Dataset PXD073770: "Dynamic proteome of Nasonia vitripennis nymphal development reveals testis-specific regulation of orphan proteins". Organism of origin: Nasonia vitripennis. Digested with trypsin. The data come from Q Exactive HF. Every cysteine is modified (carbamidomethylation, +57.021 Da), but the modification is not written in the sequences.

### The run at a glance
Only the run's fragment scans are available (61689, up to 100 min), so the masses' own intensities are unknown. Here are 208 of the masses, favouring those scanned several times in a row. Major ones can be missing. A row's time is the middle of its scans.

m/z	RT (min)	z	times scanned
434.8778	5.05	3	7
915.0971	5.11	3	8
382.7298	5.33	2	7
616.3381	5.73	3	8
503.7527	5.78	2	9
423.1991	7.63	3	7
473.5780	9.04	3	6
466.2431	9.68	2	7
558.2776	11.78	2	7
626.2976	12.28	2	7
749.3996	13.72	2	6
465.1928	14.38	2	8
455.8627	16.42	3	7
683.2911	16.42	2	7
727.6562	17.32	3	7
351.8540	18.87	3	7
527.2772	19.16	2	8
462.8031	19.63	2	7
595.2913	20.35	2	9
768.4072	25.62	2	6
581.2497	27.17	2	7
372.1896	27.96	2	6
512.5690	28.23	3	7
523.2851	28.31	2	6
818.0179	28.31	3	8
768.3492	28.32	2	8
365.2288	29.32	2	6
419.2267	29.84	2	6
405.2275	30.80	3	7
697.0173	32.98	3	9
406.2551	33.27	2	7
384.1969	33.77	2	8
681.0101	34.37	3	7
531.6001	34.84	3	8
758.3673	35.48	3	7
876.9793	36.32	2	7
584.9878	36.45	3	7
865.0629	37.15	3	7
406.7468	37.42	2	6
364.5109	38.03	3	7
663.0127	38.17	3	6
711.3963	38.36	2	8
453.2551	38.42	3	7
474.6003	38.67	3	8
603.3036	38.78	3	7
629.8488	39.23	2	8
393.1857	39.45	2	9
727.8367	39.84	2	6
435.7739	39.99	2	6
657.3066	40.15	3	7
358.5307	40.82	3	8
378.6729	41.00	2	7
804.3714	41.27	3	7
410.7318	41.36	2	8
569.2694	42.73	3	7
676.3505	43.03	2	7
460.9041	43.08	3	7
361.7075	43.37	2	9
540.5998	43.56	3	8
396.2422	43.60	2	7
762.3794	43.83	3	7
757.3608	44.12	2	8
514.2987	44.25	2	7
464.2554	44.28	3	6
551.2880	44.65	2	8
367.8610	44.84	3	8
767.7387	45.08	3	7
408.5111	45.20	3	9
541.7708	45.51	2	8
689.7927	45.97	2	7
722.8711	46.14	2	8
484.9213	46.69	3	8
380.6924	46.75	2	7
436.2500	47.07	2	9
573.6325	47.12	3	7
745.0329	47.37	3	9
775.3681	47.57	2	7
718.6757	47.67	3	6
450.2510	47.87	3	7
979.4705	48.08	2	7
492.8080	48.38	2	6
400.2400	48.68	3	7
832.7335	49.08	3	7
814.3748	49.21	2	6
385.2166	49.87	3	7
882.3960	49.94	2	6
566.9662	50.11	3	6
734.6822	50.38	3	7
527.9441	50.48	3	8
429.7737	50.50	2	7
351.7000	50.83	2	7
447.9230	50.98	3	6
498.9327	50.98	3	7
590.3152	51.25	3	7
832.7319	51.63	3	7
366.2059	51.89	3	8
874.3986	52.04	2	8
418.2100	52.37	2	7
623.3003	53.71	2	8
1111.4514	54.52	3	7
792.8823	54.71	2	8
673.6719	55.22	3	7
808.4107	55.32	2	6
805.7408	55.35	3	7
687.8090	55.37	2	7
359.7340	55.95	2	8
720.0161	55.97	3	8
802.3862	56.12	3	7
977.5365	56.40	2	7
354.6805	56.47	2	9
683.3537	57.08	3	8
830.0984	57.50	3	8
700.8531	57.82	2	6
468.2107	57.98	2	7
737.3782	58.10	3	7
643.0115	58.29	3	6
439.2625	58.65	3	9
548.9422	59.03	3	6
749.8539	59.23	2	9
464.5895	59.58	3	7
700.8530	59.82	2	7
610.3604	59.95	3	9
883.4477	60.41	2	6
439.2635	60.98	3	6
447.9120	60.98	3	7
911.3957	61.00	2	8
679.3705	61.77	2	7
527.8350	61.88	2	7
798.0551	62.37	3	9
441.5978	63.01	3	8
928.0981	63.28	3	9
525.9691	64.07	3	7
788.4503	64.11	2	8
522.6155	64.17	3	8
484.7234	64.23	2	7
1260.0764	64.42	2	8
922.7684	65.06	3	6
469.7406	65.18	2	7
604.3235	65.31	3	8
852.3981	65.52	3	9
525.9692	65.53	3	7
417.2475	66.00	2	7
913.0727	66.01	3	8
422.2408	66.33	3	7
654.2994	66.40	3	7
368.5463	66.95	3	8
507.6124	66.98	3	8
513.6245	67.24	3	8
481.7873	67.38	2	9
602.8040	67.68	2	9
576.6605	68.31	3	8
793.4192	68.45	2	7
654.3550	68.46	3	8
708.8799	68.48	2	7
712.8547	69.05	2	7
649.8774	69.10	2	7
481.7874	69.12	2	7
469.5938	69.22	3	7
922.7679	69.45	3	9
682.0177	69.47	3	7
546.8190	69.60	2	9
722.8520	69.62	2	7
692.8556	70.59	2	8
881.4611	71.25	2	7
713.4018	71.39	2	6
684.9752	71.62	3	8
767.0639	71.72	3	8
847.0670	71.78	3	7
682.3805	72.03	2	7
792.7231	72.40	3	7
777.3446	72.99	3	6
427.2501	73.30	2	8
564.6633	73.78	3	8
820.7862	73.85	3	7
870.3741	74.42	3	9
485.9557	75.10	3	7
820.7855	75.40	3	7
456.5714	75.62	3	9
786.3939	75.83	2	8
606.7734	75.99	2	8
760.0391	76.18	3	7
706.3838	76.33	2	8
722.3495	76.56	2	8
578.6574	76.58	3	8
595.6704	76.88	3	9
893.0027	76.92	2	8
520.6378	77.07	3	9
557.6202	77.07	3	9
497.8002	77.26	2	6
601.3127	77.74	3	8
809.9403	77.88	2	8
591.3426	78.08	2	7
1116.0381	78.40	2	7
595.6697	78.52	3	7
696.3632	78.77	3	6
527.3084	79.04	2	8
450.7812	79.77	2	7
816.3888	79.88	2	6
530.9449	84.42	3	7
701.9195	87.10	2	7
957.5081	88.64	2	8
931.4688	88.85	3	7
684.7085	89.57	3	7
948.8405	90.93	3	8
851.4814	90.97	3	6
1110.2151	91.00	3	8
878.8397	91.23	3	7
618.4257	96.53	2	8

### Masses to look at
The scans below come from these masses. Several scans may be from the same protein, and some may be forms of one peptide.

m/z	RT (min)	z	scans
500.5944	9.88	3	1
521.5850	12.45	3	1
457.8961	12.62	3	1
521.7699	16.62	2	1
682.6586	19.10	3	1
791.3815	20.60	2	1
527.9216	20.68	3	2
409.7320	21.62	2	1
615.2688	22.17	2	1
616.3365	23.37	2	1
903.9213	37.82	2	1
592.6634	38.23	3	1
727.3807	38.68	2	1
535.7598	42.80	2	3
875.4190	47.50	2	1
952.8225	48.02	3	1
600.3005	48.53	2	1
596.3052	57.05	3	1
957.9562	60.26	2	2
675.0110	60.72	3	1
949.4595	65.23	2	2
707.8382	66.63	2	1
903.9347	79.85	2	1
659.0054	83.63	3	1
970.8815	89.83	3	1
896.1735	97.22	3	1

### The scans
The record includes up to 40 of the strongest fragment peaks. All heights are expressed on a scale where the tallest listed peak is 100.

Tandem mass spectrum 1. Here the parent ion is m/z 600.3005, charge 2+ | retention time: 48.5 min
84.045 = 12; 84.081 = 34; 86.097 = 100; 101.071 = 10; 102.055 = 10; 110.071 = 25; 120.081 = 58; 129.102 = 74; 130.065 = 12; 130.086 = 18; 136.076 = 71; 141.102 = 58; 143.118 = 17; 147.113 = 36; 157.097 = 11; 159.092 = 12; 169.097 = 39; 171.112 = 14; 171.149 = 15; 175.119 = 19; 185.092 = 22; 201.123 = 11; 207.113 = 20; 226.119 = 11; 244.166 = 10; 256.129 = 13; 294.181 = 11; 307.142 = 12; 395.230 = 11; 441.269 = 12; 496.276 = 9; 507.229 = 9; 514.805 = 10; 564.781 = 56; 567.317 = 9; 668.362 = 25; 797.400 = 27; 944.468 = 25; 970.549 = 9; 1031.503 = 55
Likeliest peptide: APSFETATTFK (very strong)
Protein: Uncharacterized protein (A0A7M7G6K7)
Marked peaks: 129.102 y1-H2O, 141.102 a2, 120.081 Imm-F, 564.781 y10^2+, 1031.503 y9, 169.097 b2, 147.113 y1, 84.081 Imm-K-NH3, 797.400 y7, 668.362 y6, 944.468 y8, 185.092 internal-PS, 130.086 y1-NH3, 256.129 b3, 84.045 Imm-E-H2O, 294.181 y2, 395.230 y3, 157.097 internal-PS-CO, 102.055 Imm-E, 567.317 y5, 496.276 y4

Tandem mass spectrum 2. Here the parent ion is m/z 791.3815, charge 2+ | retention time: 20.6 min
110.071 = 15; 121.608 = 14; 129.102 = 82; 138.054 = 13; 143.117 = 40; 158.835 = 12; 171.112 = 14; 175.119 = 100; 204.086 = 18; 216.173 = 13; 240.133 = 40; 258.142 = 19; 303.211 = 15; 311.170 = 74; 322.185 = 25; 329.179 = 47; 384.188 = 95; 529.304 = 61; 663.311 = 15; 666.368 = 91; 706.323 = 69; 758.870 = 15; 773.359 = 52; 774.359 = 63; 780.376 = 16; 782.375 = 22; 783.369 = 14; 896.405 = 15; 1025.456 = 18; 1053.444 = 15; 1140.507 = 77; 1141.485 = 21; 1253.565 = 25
Likeliest peptide: GISAIDEDDHPEKR (very strong)
Protein: Uncharacterized protein (A0A7M7G6K7)
Marked peaks: 175.119 y1, 666.368 y5, 311.170 b4-H2O, 706.323 y12^2+, 529.304 y4, 329.179 b4, 143.117 a2, 240.133 b3-H2O, 1253.565 y10, 782.375 precursor-H2O^2+, 258.142 b3, 1025.456 y8, 1053.444 b10, 303.211 y2, 110.071 Imm-H, 896.405 y7, 171.112 b2

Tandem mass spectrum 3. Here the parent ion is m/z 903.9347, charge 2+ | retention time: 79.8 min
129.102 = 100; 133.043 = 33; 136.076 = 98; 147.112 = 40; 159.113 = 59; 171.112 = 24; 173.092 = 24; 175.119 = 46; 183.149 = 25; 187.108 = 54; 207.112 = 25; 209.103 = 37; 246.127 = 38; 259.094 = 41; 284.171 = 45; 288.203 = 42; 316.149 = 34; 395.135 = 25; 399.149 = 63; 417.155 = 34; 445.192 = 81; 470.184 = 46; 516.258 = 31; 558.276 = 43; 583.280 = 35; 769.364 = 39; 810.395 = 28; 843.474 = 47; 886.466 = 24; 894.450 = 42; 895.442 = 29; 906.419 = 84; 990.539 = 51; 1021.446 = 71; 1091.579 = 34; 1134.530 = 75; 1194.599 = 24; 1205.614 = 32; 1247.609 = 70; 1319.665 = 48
Likeliest peptide: (ac)-ASDTANNTFGFELLHK (very strong)
Protein: Proteasome inhibitor PI31 subunit (100122261, A0A7M7G7Z4)
Marked peaks: 129.102 y1-H2O, 399.149 b4-H2O, 990.539 y8, 1319.665 y11, 843.474 y7, 470.184 b5-H2O, 284.171 y2, 147.112 y1, 417.155 b4, 1091.579 y9, 1205.614 y10, 173.092 a2
Likely interfering peptide: SVEEILLDHWSTYGR (2+), giving 175.119 y1, 187.108 b2, 316.149 b3, 445.192 b4, 558.276 b5, 583.280 y5, 906.419 y7, 1021.446 y8, 1134.530 y9, 1247.609 y10

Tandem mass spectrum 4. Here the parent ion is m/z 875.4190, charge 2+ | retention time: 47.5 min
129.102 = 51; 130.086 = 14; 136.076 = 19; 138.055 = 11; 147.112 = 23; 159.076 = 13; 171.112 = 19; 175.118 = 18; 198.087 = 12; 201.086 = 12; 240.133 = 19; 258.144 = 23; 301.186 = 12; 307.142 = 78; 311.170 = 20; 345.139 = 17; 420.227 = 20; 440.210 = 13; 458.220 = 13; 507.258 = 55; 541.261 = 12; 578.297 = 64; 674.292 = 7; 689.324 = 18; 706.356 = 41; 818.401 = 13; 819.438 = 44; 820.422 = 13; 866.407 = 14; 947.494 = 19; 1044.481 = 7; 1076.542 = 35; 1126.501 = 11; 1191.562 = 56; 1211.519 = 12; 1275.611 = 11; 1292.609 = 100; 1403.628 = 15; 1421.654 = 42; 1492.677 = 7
Likeliest peptide: LGSAETDEQLQASICK (very strong)
Protein: Proteasome-associated protein ECM29 homolog (A0A7M7LVE9)
Marked peaks: 1292.609 y11, 307.142 y2, 578.297 y5, 1191.562 y10, 507.258 y4, 129.102 y1-H2O, 819.438 y7, 1421.654 y12, 706.356 y6, 1076.542 y9, 147.112 y1, 258.144 b3, 420.227 y3, 311.170 b4-H2O, 171.112 b2, 240.133 b3-H2O, 947.494 y8, 689.324 y6-NH3, 345.139 internal-GSAE, 866.407 precursor-H2O^2+, 130.086 y1-NH3, 440.210 b5-H2O, 458.220 b5, 159.076 internal-SA, 201.086 internal-AE, 541.261 b6-H2O, 1044.481 b10, 674.292 b7, 1492.677 y13

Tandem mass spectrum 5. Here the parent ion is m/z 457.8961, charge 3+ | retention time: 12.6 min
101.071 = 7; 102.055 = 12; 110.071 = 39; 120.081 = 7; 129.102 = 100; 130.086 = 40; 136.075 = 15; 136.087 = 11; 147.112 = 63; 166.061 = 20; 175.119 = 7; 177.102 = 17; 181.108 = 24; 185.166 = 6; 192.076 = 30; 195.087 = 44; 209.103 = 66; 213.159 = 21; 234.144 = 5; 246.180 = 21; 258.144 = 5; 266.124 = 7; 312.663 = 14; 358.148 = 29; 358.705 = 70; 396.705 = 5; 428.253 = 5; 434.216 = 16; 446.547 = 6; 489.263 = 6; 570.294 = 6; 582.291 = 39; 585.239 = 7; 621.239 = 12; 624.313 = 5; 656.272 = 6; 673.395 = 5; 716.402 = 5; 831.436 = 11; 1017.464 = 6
Likeliest peptide: AHGFQDARPSASK (very strong)
Protein: Uncharacterized protein (A0A7M7G6K7)
Marked peaks: 129.102 y1-H2O, 358.705 y7^2+, 209.103 b2, 147.112 y1, 195.087 internal-HG, 130.086 y1-NH3, 110.071 Imm-H, 582.291 y11^2+, 181.108 a2, 434.216 y12^3+, 831.436 y8, 101.071 Imm-Q, 120.081 Imm-F, 266.124 b3, 656.272 b6, 489.263 y5, 234.144 y2, 716.402 y7

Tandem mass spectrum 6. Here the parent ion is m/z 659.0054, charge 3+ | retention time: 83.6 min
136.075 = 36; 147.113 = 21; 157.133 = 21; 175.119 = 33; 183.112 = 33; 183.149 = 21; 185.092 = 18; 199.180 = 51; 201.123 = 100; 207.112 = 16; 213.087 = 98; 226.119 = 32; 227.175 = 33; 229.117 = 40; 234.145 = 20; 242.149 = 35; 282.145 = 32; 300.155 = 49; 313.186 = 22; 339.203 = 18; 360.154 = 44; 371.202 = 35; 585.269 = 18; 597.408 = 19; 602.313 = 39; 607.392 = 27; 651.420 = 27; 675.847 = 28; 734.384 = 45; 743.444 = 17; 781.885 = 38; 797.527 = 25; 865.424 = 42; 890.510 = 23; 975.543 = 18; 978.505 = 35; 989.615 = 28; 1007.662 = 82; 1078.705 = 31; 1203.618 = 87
Likeliest peptide: EVALPDFPQLMSYIHSK (very strong)
Protein: Proteasome-associated protein ECM29 homolog (A0A7M7LVE9)
Marked peaks: 201.123 a2, 213.087 internal-PD, 1203.618 y10, 300.155 b3, 734.384 y6, 360.154 internal-PDF, 865.424 y7, 229.117 b2, 602.313 y10^2+, 781.885 y13^2+, 136.075 Imm-Y, 371.202 y3, 978.505 y8, 242.149 internal-QL, 226.119 internal-PQ, 282.145 b3-H2O, 675.847 y11^2+, 147.113 y1, 234.145 y2, 185.092 internal-PD-CO, 585.269 internal-PDFPQ, 339.203 internal-PQL

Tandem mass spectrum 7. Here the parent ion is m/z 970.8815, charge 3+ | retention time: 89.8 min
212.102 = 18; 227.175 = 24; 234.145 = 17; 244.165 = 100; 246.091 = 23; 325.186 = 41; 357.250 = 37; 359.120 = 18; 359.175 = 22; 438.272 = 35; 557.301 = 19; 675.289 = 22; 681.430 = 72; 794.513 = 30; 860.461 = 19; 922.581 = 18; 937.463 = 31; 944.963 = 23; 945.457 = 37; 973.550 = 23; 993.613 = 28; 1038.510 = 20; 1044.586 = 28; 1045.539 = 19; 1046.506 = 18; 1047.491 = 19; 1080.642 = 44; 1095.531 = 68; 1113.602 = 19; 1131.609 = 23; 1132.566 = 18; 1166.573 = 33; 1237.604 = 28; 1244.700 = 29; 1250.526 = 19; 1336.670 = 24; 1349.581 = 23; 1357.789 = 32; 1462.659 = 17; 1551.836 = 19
Likeliest peptide: KGAALGFSQLASLINEDLSAQLPNIIPK isolated at M+2 (strong)
Protein: Proteasome-associated protein ECM29 homolog (A0A7M7LVE9)
Marked peaks: 244.165 y2, 681.430 y6, 1080.642 y10, 325.186 internal-LPN, 357.250 y3, 438.272 internal-LPNI, 1357.789 b14, 794.513 y7, 1244.700 b13, 993.613 y9, 1044.586 b11, 227.175 internal-LI, 1131.609 b12, 973.550 b10, 1551.836 y14, 1113.602 b12-H2O, 557.301 b12-H2O^2+, 860.461 b9, 212.102 internal-PN, 922.581 y8, 359.120 internal-NED

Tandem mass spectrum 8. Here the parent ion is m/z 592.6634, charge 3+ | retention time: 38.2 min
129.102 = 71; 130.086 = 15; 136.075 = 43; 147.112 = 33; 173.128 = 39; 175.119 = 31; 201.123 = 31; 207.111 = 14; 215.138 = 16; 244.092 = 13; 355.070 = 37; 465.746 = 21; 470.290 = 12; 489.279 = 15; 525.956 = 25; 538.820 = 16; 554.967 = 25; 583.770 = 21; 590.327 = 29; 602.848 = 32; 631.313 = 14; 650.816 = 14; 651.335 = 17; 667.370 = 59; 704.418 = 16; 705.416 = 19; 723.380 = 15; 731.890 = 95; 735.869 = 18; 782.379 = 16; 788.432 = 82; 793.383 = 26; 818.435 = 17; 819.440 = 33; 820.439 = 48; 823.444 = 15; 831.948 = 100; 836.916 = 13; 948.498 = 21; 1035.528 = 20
Likeliest peptide: LSLEEQHTVRPPLTR (very strong)
Protein: Uncharacterized protein (A0A7M7G6K7)
Marked peaks: 831.948 y14^2+, 731.890 y12^2+, 788.432 y13^2+, 667.370 y11^2+, 173.128 a2, 602.848 y10^2+, 175.119 y1, 201.123 b2, 554.967 y14^3+, 525.956 y13^3+, 215.138 internal-LT, 538.820 y9^2+, 723.380 y12-NH3^2+, 470.290 y8^2+

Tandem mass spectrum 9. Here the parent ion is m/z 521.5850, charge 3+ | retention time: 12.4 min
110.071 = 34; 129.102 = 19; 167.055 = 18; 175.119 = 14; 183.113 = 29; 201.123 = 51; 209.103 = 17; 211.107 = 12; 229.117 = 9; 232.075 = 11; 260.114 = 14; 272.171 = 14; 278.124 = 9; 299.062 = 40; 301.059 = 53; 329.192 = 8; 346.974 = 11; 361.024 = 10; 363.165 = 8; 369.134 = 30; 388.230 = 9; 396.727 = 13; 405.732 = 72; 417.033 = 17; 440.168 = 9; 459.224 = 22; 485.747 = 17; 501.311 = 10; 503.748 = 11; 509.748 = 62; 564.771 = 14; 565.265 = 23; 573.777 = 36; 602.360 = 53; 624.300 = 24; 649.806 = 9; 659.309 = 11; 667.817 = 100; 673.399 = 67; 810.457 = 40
Likeliest peptide: EVSTQTSESERPGR (very strong)
Protein: Proteasome inhibitor PI31 subunit (100122261, A0A7M7G7Z4)
Marked peaks: 667.817 y12^2+, 509.748 y9^2+, 201.123 a2, 573.777 y10^2+, 624.300 y11^2+, 565.265 y10-NH3^2+, 459.224 y8^2+, 175.119 y1, 564.771 y10-H2O^2+, 211.107 b2-H2O, 659.309 y12-NH3^2+, 229.117 b2, 329.192 y3
Likely interfering peptide: ACHATIVNR (2+), giving 232.075 b2, 369.134 b3, 388.230 y3, 440.168 b4, 501.311 y4, 602.360 y5, 673.399 y6, 810.457 y7

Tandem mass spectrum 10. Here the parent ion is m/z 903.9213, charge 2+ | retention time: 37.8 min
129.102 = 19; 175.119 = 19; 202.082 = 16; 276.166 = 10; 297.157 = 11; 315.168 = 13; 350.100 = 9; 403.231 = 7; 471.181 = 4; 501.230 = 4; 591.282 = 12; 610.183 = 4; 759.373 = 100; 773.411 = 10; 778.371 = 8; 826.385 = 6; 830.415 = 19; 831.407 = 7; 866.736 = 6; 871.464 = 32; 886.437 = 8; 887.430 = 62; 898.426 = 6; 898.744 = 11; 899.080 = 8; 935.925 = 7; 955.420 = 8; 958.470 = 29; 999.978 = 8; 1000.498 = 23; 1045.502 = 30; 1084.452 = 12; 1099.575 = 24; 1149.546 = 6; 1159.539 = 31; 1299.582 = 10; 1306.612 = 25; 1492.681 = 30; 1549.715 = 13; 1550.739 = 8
Likeliest peptide: NSIGEFNSAGAPAGGGSSAR (very strong)
Protein: Uncharacterized protein (A0A7M7G6K7)
Marked peaks: 759.373 y9, 887.430 y11, 1159.539 y14, 1492.681 y17, 1045.502 y13, 958.470 y12, 1306.612 y15, 830.415 y10, 175.119 y1, 202.082 b2, 315.168 b3, 591.282 y7, 297.157 b3-H2O, 501.230 b5

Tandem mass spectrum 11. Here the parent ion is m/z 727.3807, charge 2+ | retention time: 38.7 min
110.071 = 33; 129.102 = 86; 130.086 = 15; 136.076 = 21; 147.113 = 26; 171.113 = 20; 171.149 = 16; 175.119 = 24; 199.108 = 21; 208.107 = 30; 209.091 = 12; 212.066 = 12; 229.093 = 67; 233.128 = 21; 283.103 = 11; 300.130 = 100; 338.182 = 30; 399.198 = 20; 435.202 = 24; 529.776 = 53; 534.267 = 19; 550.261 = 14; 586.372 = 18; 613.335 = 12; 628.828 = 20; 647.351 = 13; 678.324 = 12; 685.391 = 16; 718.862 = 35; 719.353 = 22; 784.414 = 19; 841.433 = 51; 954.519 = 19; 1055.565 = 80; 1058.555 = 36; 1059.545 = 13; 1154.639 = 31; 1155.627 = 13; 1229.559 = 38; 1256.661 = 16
Likeliest peptide: NNAVTIGHIVGCAK (very strong)
Protein: Proteasome-associated protein ECM29 homolog (A0A7M7LVE9)
Marked peaks: 300.130 b3, 129.102 y1-H2O, 1055.565 y10, 229.093 b2, 841.433 y8, 718.862 precursor-NH3^2+, 110.071 Imm-H, 1154.639 y11, 147.113 y1, 435.202 y4, 171.113 internal-AV, 399.198 b4, 954.519 y9, 534.267 y5, 784.414 y7, 130.086 y1-NH3, 647.351 y6, 613.335 b6, 212.066 b2-NH3, 283.103 b3-NH3

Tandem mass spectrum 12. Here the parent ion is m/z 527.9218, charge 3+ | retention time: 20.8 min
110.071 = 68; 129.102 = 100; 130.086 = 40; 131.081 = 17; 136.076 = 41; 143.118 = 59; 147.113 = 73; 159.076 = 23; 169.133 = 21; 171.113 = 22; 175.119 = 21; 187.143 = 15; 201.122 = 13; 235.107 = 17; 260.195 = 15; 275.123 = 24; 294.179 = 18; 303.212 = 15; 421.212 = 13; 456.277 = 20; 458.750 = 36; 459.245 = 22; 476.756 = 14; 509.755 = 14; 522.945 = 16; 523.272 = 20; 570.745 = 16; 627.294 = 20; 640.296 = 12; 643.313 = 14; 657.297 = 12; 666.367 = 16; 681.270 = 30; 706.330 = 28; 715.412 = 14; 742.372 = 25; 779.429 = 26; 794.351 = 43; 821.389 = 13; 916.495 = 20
The same neutral mass as scan 2, at another charge and at about the same time. The peaks in common include scan 2's b2, y1, y2, y5 and y12^2+.
Likeliest peptide: GISAIDEDDHPEKR (strong)
Protein: Uncharacterized protein (A0A7M7G6K7)
Marked peaks: 110.071 Imm-H, 143.118 a2, 706.330 y12^2+, 171.113 b2, 175.119 y1, 627.294 y10^2+, 666.367 y5, 570.745 y9^2+, 303.212 y2

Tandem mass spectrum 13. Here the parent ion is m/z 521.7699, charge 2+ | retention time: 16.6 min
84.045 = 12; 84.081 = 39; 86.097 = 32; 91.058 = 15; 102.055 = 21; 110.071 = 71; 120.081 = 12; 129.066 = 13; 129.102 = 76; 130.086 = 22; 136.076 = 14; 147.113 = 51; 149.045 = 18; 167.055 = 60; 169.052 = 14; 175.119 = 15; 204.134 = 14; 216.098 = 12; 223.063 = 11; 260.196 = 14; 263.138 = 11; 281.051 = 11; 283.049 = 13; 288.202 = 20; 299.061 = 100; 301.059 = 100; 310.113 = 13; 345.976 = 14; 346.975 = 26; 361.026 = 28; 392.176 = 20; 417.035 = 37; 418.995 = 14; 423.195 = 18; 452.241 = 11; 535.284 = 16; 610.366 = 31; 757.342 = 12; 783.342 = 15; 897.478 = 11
Likeliest peptide: HELQPYAGK (moderate)
Protein: Proteasome-associated protein ECM29 homolog (A0A7M7LVE9), if the peptide is right
Marked peaks: 129.102 y1-H2O, 110.071 Imm-H, 147.113 y1, 84.081 Imm-K-NH3, 86.097 Imm-L/I, 130.086 y1-NH3, 102.055 Imm-E, 535.284 y5, 204.134 y2, 136.076 Imm-Y, 84.045 Imm-E-H2O

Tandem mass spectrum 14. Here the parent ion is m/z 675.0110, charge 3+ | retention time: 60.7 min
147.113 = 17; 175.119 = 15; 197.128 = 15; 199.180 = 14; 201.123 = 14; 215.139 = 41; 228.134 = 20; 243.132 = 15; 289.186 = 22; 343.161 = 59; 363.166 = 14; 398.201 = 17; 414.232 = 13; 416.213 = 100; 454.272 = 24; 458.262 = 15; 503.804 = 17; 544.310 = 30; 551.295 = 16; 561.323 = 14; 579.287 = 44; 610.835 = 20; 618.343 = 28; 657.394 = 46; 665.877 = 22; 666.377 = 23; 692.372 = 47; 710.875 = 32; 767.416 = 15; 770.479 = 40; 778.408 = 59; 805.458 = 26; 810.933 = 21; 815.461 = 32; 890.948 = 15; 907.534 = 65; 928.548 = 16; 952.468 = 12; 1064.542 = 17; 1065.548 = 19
Likeliest peptide: EICSLATDLNKPELTYR (strong)
Protein: Proteasome-associated protein ECM29 homolog (A0A7M7LVE9)
Marked peaks: 778.408 y6, 215.139 a2, 710.875 y12^2+, 810.933 y14^2+, 767.416 y13^2+, 243.132 b2, 175.119 y1, 890.948 y15^2+

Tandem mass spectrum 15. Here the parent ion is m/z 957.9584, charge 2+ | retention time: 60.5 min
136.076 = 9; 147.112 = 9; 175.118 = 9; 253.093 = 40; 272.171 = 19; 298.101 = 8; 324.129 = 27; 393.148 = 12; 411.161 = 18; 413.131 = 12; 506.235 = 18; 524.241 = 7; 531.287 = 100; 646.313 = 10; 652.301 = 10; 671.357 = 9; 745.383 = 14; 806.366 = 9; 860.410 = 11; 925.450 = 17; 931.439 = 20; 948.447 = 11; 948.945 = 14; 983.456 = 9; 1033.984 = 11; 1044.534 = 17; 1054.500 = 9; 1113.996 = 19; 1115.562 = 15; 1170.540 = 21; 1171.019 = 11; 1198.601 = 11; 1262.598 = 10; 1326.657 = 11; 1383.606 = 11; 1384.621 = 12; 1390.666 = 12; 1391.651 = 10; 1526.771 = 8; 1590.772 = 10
Likeliest peptide: DHASIQM(ox)ALADVDPTTGR isolated at M+1 (very strong)
Protein: Small ribosomal subunit protein eS21 (A0A7M7IPR2)
Marked peaks: 531.287 y5, 253.093 b2, 324.129 b3, 931.439 y9, 506.235 b5-H2O, 411.161 b4, 925.450 precursor-CH4SO^2+, 1044.534 y10, 1115.562 y11, 948.945 precursor-NH3^2+, 745.383 y7, 1384.621 b13 M+1, 1390.666 y13, 393.148 b4-H2O, 860.410 y8, 1198.601 y12-CH4SO, 1326.657 y13-CH4SO, 1383.606 b13, 948.447 precursor-H2O^2+, 652.301 b6, 1590.772 y15, 1262.598 y12, 646.313 y6, 175.118 y1, 983.456 b9, 1054.500 b10, 1526.771 y15-CH4SO, 524.241 b5

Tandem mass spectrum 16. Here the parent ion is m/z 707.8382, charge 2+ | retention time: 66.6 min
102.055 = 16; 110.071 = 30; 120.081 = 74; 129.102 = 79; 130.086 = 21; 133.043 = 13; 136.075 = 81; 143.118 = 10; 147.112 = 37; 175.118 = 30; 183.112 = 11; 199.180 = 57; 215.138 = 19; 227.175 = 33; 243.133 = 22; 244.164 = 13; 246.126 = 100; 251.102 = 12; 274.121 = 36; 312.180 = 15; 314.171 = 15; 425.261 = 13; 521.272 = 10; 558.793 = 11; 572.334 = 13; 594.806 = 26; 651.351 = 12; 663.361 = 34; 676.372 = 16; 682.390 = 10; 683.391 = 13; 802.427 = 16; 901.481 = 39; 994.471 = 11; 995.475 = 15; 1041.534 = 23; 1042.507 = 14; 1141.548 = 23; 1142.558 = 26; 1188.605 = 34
Likeliest peptide: CIFSSGSPFGEVK (strong)
Protein: Malic enzyme (A0A7M7TDU5)
Marked peaks: 246.126 a2, 129.102 y1-H2O, 120.081 Imm-F, 147.112 y1, 274.121 b2, 1142.558 y11 M+1, 1141.548 y11, 130.086 y1-NH3, 102.055 Imm-E, 133.043 a1, 994.471 y10

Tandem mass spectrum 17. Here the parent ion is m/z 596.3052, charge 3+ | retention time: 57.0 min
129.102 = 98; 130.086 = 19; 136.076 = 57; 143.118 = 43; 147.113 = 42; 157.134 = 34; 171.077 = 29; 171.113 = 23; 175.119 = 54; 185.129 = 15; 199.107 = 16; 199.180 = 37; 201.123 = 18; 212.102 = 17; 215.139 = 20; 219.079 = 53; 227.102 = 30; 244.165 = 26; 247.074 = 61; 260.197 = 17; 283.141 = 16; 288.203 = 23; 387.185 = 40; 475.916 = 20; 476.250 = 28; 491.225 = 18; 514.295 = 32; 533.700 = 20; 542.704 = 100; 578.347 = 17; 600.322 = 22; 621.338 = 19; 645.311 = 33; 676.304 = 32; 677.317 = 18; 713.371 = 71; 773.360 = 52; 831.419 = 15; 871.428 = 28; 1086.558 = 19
Likeliest peptide: DMLPELSKDNQPEIR isolated at M+2 (very strong)
Protein: Proteasome-associated protein ECM29 homolog (A0A7M7LVE9)
Marked peaks: 713.371 y12^2+, 247.074 b2, 175.119 y1, 219.079 a2, 514.295 y4, 476.250 y12^3+ M+1, 871.428 y7, 288.203 y2, 600.322 y10^2+, 475.916 y12^3+, 1086.558 y9

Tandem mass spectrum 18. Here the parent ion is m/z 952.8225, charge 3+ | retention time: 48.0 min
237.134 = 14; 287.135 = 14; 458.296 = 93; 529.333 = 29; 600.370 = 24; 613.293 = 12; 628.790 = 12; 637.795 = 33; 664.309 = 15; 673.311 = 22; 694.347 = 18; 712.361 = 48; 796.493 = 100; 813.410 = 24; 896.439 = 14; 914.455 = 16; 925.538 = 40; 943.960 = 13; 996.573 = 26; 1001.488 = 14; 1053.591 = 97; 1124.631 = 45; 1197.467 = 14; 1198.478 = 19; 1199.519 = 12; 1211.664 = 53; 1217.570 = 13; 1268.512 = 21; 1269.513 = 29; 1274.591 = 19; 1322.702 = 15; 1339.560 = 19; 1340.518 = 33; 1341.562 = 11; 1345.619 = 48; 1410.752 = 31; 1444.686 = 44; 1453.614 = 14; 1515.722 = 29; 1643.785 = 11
Likeliest peptide: HVSSTTVTTSSEGAVAQSAGAEPVAAPTLK isolated at M+2 (very strong)
Protein: Uncharacterized protein (A0A7M7G6K7)
Marked peaks: 796.493 y8, 1053.591 y11, 458.296 y4, 1211.664 y13, 712.361 b7, 1345.619 b14, 1124.631 y12, 1444.686 b15, 925.538 y9, 637.795 b13^2+, 1410.752 y15, 529.333 y5, 1515.722 b16, 996.573 y10, 813.410 b8, 600.370 y6, 673.311 b14^2+, 1274.591 b13, 694.347 b7-H2O, 914.455 b9, 664.309 b14-H2O^2+, 1322.702 y14-NH3, 237.134 b2, 1001.488 b10, 287.135 internal-AQS, 896.439 b9-H2O, 1217.570 b12, 613.293 b6, 628.790 b13-H2O^2+, 1643.785 b17

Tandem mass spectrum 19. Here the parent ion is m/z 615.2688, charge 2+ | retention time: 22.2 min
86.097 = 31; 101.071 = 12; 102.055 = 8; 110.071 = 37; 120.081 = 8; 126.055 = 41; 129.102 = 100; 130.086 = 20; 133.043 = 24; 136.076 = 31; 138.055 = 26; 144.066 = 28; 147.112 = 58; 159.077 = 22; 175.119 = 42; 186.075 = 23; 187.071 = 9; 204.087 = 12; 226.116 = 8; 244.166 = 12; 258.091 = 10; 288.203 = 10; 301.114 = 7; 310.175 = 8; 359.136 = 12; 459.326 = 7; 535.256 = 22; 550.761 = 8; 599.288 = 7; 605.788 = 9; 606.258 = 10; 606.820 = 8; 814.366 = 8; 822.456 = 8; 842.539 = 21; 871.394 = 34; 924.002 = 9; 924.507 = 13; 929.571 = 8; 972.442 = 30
Likeliest peptide: CPTGGNMTTYK (very strong)
Protein: Proteasome-associated protein ECM29 homolog (A0A7M7LVE9)
Marked peaks: 129.102 y1-H2O, 147.112 y1, 871.394 y8, 136.076 Imm-Y, 972.442 y9, 133.043 a1, 535.256 y10^2+, 130.086 y1-NH3, 359.136 b3, 606.258 precursor-H2O^2+, 258.091 b2, 814.366 y7, 310.175 y2

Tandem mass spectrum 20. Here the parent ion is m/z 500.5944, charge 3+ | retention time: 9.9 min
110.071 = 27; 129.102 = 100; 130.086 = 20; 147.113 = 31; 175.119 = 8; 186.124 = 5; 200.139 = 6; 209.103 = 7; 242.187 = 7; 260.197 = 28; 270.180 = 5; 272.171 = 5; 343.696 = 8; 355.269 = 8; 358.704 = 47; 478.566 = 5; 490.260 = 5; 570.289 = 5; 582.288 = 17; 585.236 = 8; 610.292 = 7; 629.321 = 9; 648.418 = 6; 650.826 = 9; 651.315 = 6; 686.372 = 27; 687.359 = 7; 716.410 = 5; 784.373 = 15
Compared with scan 5, the neutral mass is about 128.09 Da heavier. The peaks in common include that scan's y1, y7, y7^2+ and y11^2+. Shifted by that mass: that scan's b6 to 784.373 (b7 here).
Likeliest peptide: KAHGFQDARPSASK (strong)
Protein: Uncharacterized protein (A0A7M7G6K7)
Marked peaks: 129.102 y1-H2O, 358.704 y7^2+, 147.113 y1, 110.071 Imm-H, 130.086 y1-NH3, 582.288 y11^2+, 784.373 b7, 650.826 y12^2+, 209.103 internal-AH, 200.139 b2, 716.410 y7

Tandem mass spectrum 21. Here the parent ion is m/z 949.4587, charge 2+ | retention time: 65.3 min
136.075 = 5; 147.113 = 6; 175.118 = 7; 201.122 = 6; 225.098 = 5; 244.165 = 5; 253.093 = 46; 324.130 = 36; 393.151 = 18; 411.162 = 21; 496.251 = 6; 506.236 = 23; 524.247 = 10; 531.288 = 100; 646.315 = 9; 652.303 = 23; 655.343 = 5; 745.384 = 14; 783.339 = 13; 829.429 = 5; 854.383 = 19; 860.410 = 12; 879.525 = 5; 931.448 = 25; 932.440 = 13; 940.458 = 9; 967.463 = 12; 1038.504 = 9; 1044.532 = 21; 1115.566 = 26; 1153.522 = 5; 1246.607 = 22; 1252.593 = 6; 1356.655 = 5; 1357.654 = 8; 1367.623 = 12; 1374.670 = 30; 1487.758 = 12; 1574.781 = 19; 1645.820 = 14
Likeliest peptide: DHASIQMALADVDPTTGR (very strong)
Protein: Small ribosomal subunit protein eS21 (A0A7M7IPR2)
Marked peaks: 531.288 y5, 253.093 b2, 324.130 b3, 1374.670 y13, 1115.566 y11, 931.448 y9, 506.236 b5-H2O, 652.303 b6, 1246.607 y12, 411.162 b4, 1044.532 y10, 1574.781 y15, 854.383 b8, 393.151 b4-H2O, 1645.820 y16, 745.384 y7, 783.339 b7, 1487.758 y14, 1367.623 b13, 860.410 y8, 967.463 b9, 524.247 b5, 646.315 y6, 1038.504 b10, 940.458 precursor-H2O^2+, 175.118 y1, 1252.593 b12, 496.251 a5, 201.122 internal-SI, 1153.522 b11, 1356.655 y13-H2O, 225.098 a2

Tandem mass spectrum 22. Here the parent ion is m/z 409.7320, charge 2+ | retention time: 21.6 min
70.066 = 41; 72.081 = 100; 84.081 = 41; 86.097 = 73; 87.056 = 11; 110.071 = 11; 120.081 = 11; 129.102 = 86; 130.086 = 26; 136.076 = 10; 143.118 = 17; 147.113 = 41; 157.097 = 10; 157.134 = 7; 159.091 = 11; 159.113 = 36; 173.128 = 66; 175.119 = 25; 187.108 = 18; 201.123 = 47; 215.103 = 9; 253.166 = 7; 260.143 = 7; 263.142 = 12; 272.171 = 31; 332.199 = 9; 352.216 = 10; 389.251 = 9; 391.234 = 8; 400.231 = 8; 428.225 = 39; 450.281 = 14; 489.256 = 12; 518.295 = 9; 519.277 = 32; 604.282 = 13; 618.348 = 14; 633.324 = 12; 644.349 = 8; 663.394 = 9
Likeliest peptide: SIVPSTSK (weak) or DRGVPFK (very weak)
The fragments do not clearly separate these candidates.
Protein: Proteasome-associated protein ECM29 homolog (A0A7M7LVE9), if the peptide is right
Marked peaks (first sequence): 72.081 Imm-V, 129.102 y1-H2O, 86.097 Imm-L/I, 173.128 a2, 201.123 b2, 84.081 Imm-K-NH3, 147.113 y1, 70.066 Imm-P, 519.277 y5, 130.086 y1-NH3, 618.348 y6, 260.143 y5^2+

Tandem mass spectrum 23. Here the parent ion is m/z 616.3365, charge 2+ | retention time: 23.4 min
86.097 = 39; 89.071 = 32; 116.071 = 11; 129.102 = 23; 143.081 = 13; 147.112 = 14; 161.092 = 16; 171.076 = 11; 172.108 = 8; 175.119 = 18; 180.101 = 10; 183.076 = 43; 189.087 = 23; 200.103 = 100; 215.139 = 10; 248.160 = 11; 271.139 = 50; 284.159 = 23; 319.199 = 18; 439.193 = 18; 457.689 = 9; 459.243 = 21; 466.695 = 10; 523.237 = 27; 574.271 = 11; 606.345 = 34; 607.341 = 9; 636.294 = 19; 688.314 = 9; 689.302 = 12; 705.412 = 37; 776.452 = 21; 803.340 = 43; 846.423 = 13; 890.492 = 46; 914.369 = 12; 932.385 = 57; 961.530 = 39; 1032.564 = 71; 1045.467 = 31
Likeliest peptide: AQAANAVSTVATK (very strong)
Protein: Proteasome-associated protein ECM29 homolog (A0A7M7LVE9)
Marked peaks: 200.103 b2, 1032.564 y11, 271.139 b3, 890.492 y9, 183.076 b2-NH3, 961.530 y10, 705.412 y7, 606.345 y6, 129.102 y1-H2O, 776.452 y8, 439.193 b5-NH3, 319.199 y3, 147.112 y1, 143.081 internal-AA, 248.160 y2, 172.108 a2
Likely interfering peptide: STLENDDHFR (2+), giving 175.119 y1, 189.087 b2, 459.243 y3, 574.271 y4, 689.302 y5, 803.340 y6, 932.385 y7, 1045.467 y8

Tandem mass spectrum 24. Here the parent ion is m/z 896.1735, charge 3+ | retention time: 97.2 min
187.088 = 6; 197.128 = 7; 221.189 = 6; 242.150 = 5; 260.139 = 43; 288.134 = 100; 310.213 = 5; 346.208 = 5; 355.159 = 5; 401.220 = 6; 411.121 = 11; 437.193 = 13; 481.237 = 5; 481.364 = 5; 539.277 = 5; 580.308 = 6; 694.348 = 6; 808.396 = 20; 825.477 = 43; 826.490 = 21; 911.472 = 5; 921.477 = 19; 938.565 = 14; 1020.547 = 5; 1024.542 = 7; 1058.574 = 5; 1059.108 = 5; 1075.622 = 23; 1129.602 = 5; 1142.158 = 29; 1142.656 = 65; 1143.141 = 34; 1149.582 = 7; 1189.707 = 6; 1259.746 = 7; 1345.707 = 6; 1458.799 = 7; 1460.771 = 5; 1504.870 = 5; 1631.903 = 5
Likeliest peptide: no reliable match
Seems to contain ions of: TWLPAGEALLQMIAIHLPSPVVAQK (3+), giving 288.134 b2, 346.208 y3, 401.220 b3, 938.565 y9, 1075.622 y10, 1259.746 y12

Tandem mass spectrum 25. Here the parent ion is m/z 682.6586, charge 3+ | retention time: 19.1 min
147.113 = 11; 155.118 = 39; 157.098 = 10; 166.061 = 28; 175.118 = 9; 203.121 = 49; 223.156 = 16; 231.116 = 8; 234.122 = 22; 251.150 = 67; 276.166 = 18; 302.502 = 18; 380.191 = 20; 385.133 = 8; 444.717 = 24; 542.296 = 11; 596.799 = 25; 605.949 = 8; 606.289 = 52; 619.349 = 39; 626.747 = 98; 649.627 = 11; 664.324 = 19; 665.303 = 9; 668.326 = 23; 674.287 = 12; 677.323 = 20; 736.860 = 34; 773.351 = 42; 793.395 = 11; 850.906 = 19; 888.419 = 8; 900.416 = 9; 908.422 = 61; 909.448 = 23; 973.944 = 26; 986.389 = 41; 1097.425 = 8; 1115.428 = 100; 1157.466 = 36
Likeliest peptide: VMDDIHEGTRQEATNTTK (strong)
Protein: Proteasome-associated protein ECM29 homolog (A0A7M7LVE9)
Marked peaks: 908.422 y16^2+, 203.121 a2, 736.860 y13^2+, 973.944 y17^2+, 668.326 y12^2+, 380.191 internal-IHE, 850.906 y15^2+, 793.395 y14^2+, 147.113 y1, 649.627 y17^3+, 605.949 y16^3+, 231.116 b2
Likely interfering peptide: ADSVREDPGDDPNAPSM(ox)GAK (3+), giving 606.289 y6, 677.323 y7, 888.419 y9, 1157.466 b11

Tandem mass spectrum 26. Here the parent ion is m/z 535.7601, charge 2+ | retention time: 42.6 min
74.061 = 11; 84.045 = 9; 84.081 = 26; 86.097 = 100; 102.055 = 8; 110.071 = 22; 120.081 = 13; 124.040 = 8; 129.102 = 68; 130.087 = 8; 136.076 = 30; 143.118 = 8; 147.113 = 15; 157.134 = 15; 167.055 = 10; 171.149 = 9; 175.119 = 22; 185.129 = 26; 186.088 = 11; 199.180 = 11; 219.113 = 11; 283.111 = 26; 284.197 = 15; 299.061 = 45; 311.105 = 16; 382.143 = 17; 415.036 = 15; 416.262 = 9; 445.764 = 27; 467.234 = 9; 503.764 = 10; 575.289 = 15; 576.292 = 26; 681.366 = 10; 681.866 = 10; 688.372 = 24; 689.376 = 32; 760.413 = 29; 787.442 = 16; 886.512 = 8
Likeliest peptide: M(ox)YAICGAIR (very strong)
Protein: Small ribosomal subunit protein eS21 (A0A7M7IPR2)
Marked peaks: 86.097 Imm-L/I, 689.376 y6, 136.076 Imm-Y, 760.413 y7, 283.111 a2, 576.292 y5, 175.119 y1, 382.143 b3, 311.105 b2, 503.764 precursor-CH4SO^2+, 416.262 y4

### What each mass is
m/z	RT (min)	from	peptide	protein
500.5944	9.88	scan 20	KAHGFQDARPSASK	Uncharacterized protein (A0A7M7G6K7)
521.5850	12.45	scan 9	EVSTQTSESERPGR	Proteasome inhibitor PI31 subunit (A0A7M7G7Z4)
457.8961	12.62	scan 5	AHGFQDARPSASK	Uncharacterized protein (A0A7M7G6K7)
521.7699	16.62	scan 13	HELQPYAGK (uncertain)	Proteasome-associated protein ECM29 homolog (A0A7M7LVE9), if the peptide is right
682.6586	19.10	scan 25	VMDDIHEGTRQEATNTTK	Proteasome-associated protein ECM29 homolog (A0A7M7LVE9)
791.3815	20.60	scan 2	GISAIDEDDHPEKR	Uncharacterized protein (A0A7M7G6K7)
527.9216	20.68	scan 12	GISAIDEDDHPEKR	Uncharacterized protein (A0A7M7G6K7)
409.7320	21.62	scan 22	SIVPSTSK (uncertain)	Proteasome-associated protein ECM29 homolog (A0A7M7LVE9), if the peptide is right
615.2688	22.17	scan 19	CPTGGNMTTYK	Proteasome-associated protein ECM29 homolog (A0A7M7LVE9)
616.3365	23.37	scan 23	AQAANAVSTVATK	Proteasome-associated protein ECM29 homolog (A0A7M7LVE9)
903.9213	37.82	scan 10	NSIGEFNSAGAPAGGGSSAR	Uncharacterized protein (A0A7M7G6K7)
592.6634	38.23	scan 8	LSLEEQHTVRPPLTR	Uncharacterized protein (A0A7M7G6K7)
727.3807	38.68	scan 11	NNAVTIGHIVGCAK	Proteasome-associated protein ECM29 homolog (A0A7M7LVE9)
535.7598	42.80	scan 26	M(ox)YAICGAIR	Small ribosomal subunit protein eS21 (A0A7M7IPR2)
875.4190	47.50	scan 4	LGSAETDEQLQASICK	Proteasome-associated protein ECM29 homolog (A0A7M7LVE9)
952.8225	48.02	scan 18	HVSSTTVTTSSEGAVAQSAGAEPVAAPTLK isolated at M+2	Uncharacterized protein (A0A7M7G6K7)
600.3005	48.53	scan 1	APSFETATTFK	Uncharacterized protein (A0A7M7G6K7)
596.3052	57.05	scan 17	DMLPELSKDNQPEIR isolated at M+2	Proteasome-associated protein ECM29 homolog (A0A7M7LVE9)
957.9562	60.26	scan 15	DHASIQM(ox)ALADVDPTTGR isolated at M+1	Small ribosomal subunit protein eS21 (A0A7M7IPR2)
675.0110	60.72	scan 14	EICSLATDLNKPELTYR	Proteasome-associated protein ECM29 homolog (A0A7M7LVE9)
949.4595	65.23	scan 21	DHASIQMALADVDPTTGR	Small ribosomal subunit protein eS21 (A0A7M7IPR2)
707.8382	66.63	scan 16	CIFSSGSPFGEVK	Malic enzyme (A0A7M7TDU5)
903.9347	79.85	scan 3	(ac)-ASDTANNTFGFELLHK	Proteasome inhibitor PI31 subunit (A0A7M7G7Z4)
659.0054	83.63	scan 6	EVALPDFPQLMSYIHSK	Proteasome-associated protein ECM29 homolog (A0A7M7LVE9)
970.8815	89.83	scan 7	KGAALGFSQLASLINEDLSAQLPNIIPK isolated at M+2	Proteasome-associated protein ECM29 homolog (A0A7M7LVE9)
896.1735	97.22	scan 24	no label	-

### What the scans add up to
- Scans 1, 2, 5, 8, 10, 12, 18 and 20: 7 peptides of Uncharacterized protein (A0A7M7G6K7). These scans cover residues 53-66, 121-140, 210-238, 263-273 and 407-436 of its 523 residues.
- Scans 3 and 9: 2 peptides of Proteasome inhibitor PI31 subunit (100122261, A0A7M7G7Z4). These scans cover residues 2-17 and 154-167 of its 300 residues.
- Scans 4, 6, 7, 11, 14, 17, 19, 23 and 25: 9 peptides of Proteasome-associated protein ECM29 homolog (A0A7M7LVE9). These scans cover residues 19-34, 540-556, 1023-1050, 1065-1092, 1180-1197, 1389-1402, 1514-1526 and 1787-1801 of its 1813 residues. Scans 13 and 22 may belong here too.
- Scans 15, 21 and 26: 2 peptides of Small ribosomal subunit protein eS21 (A0A7M7IPR2). These scans cover residues 44-61 and 68-76 of its 99 residues.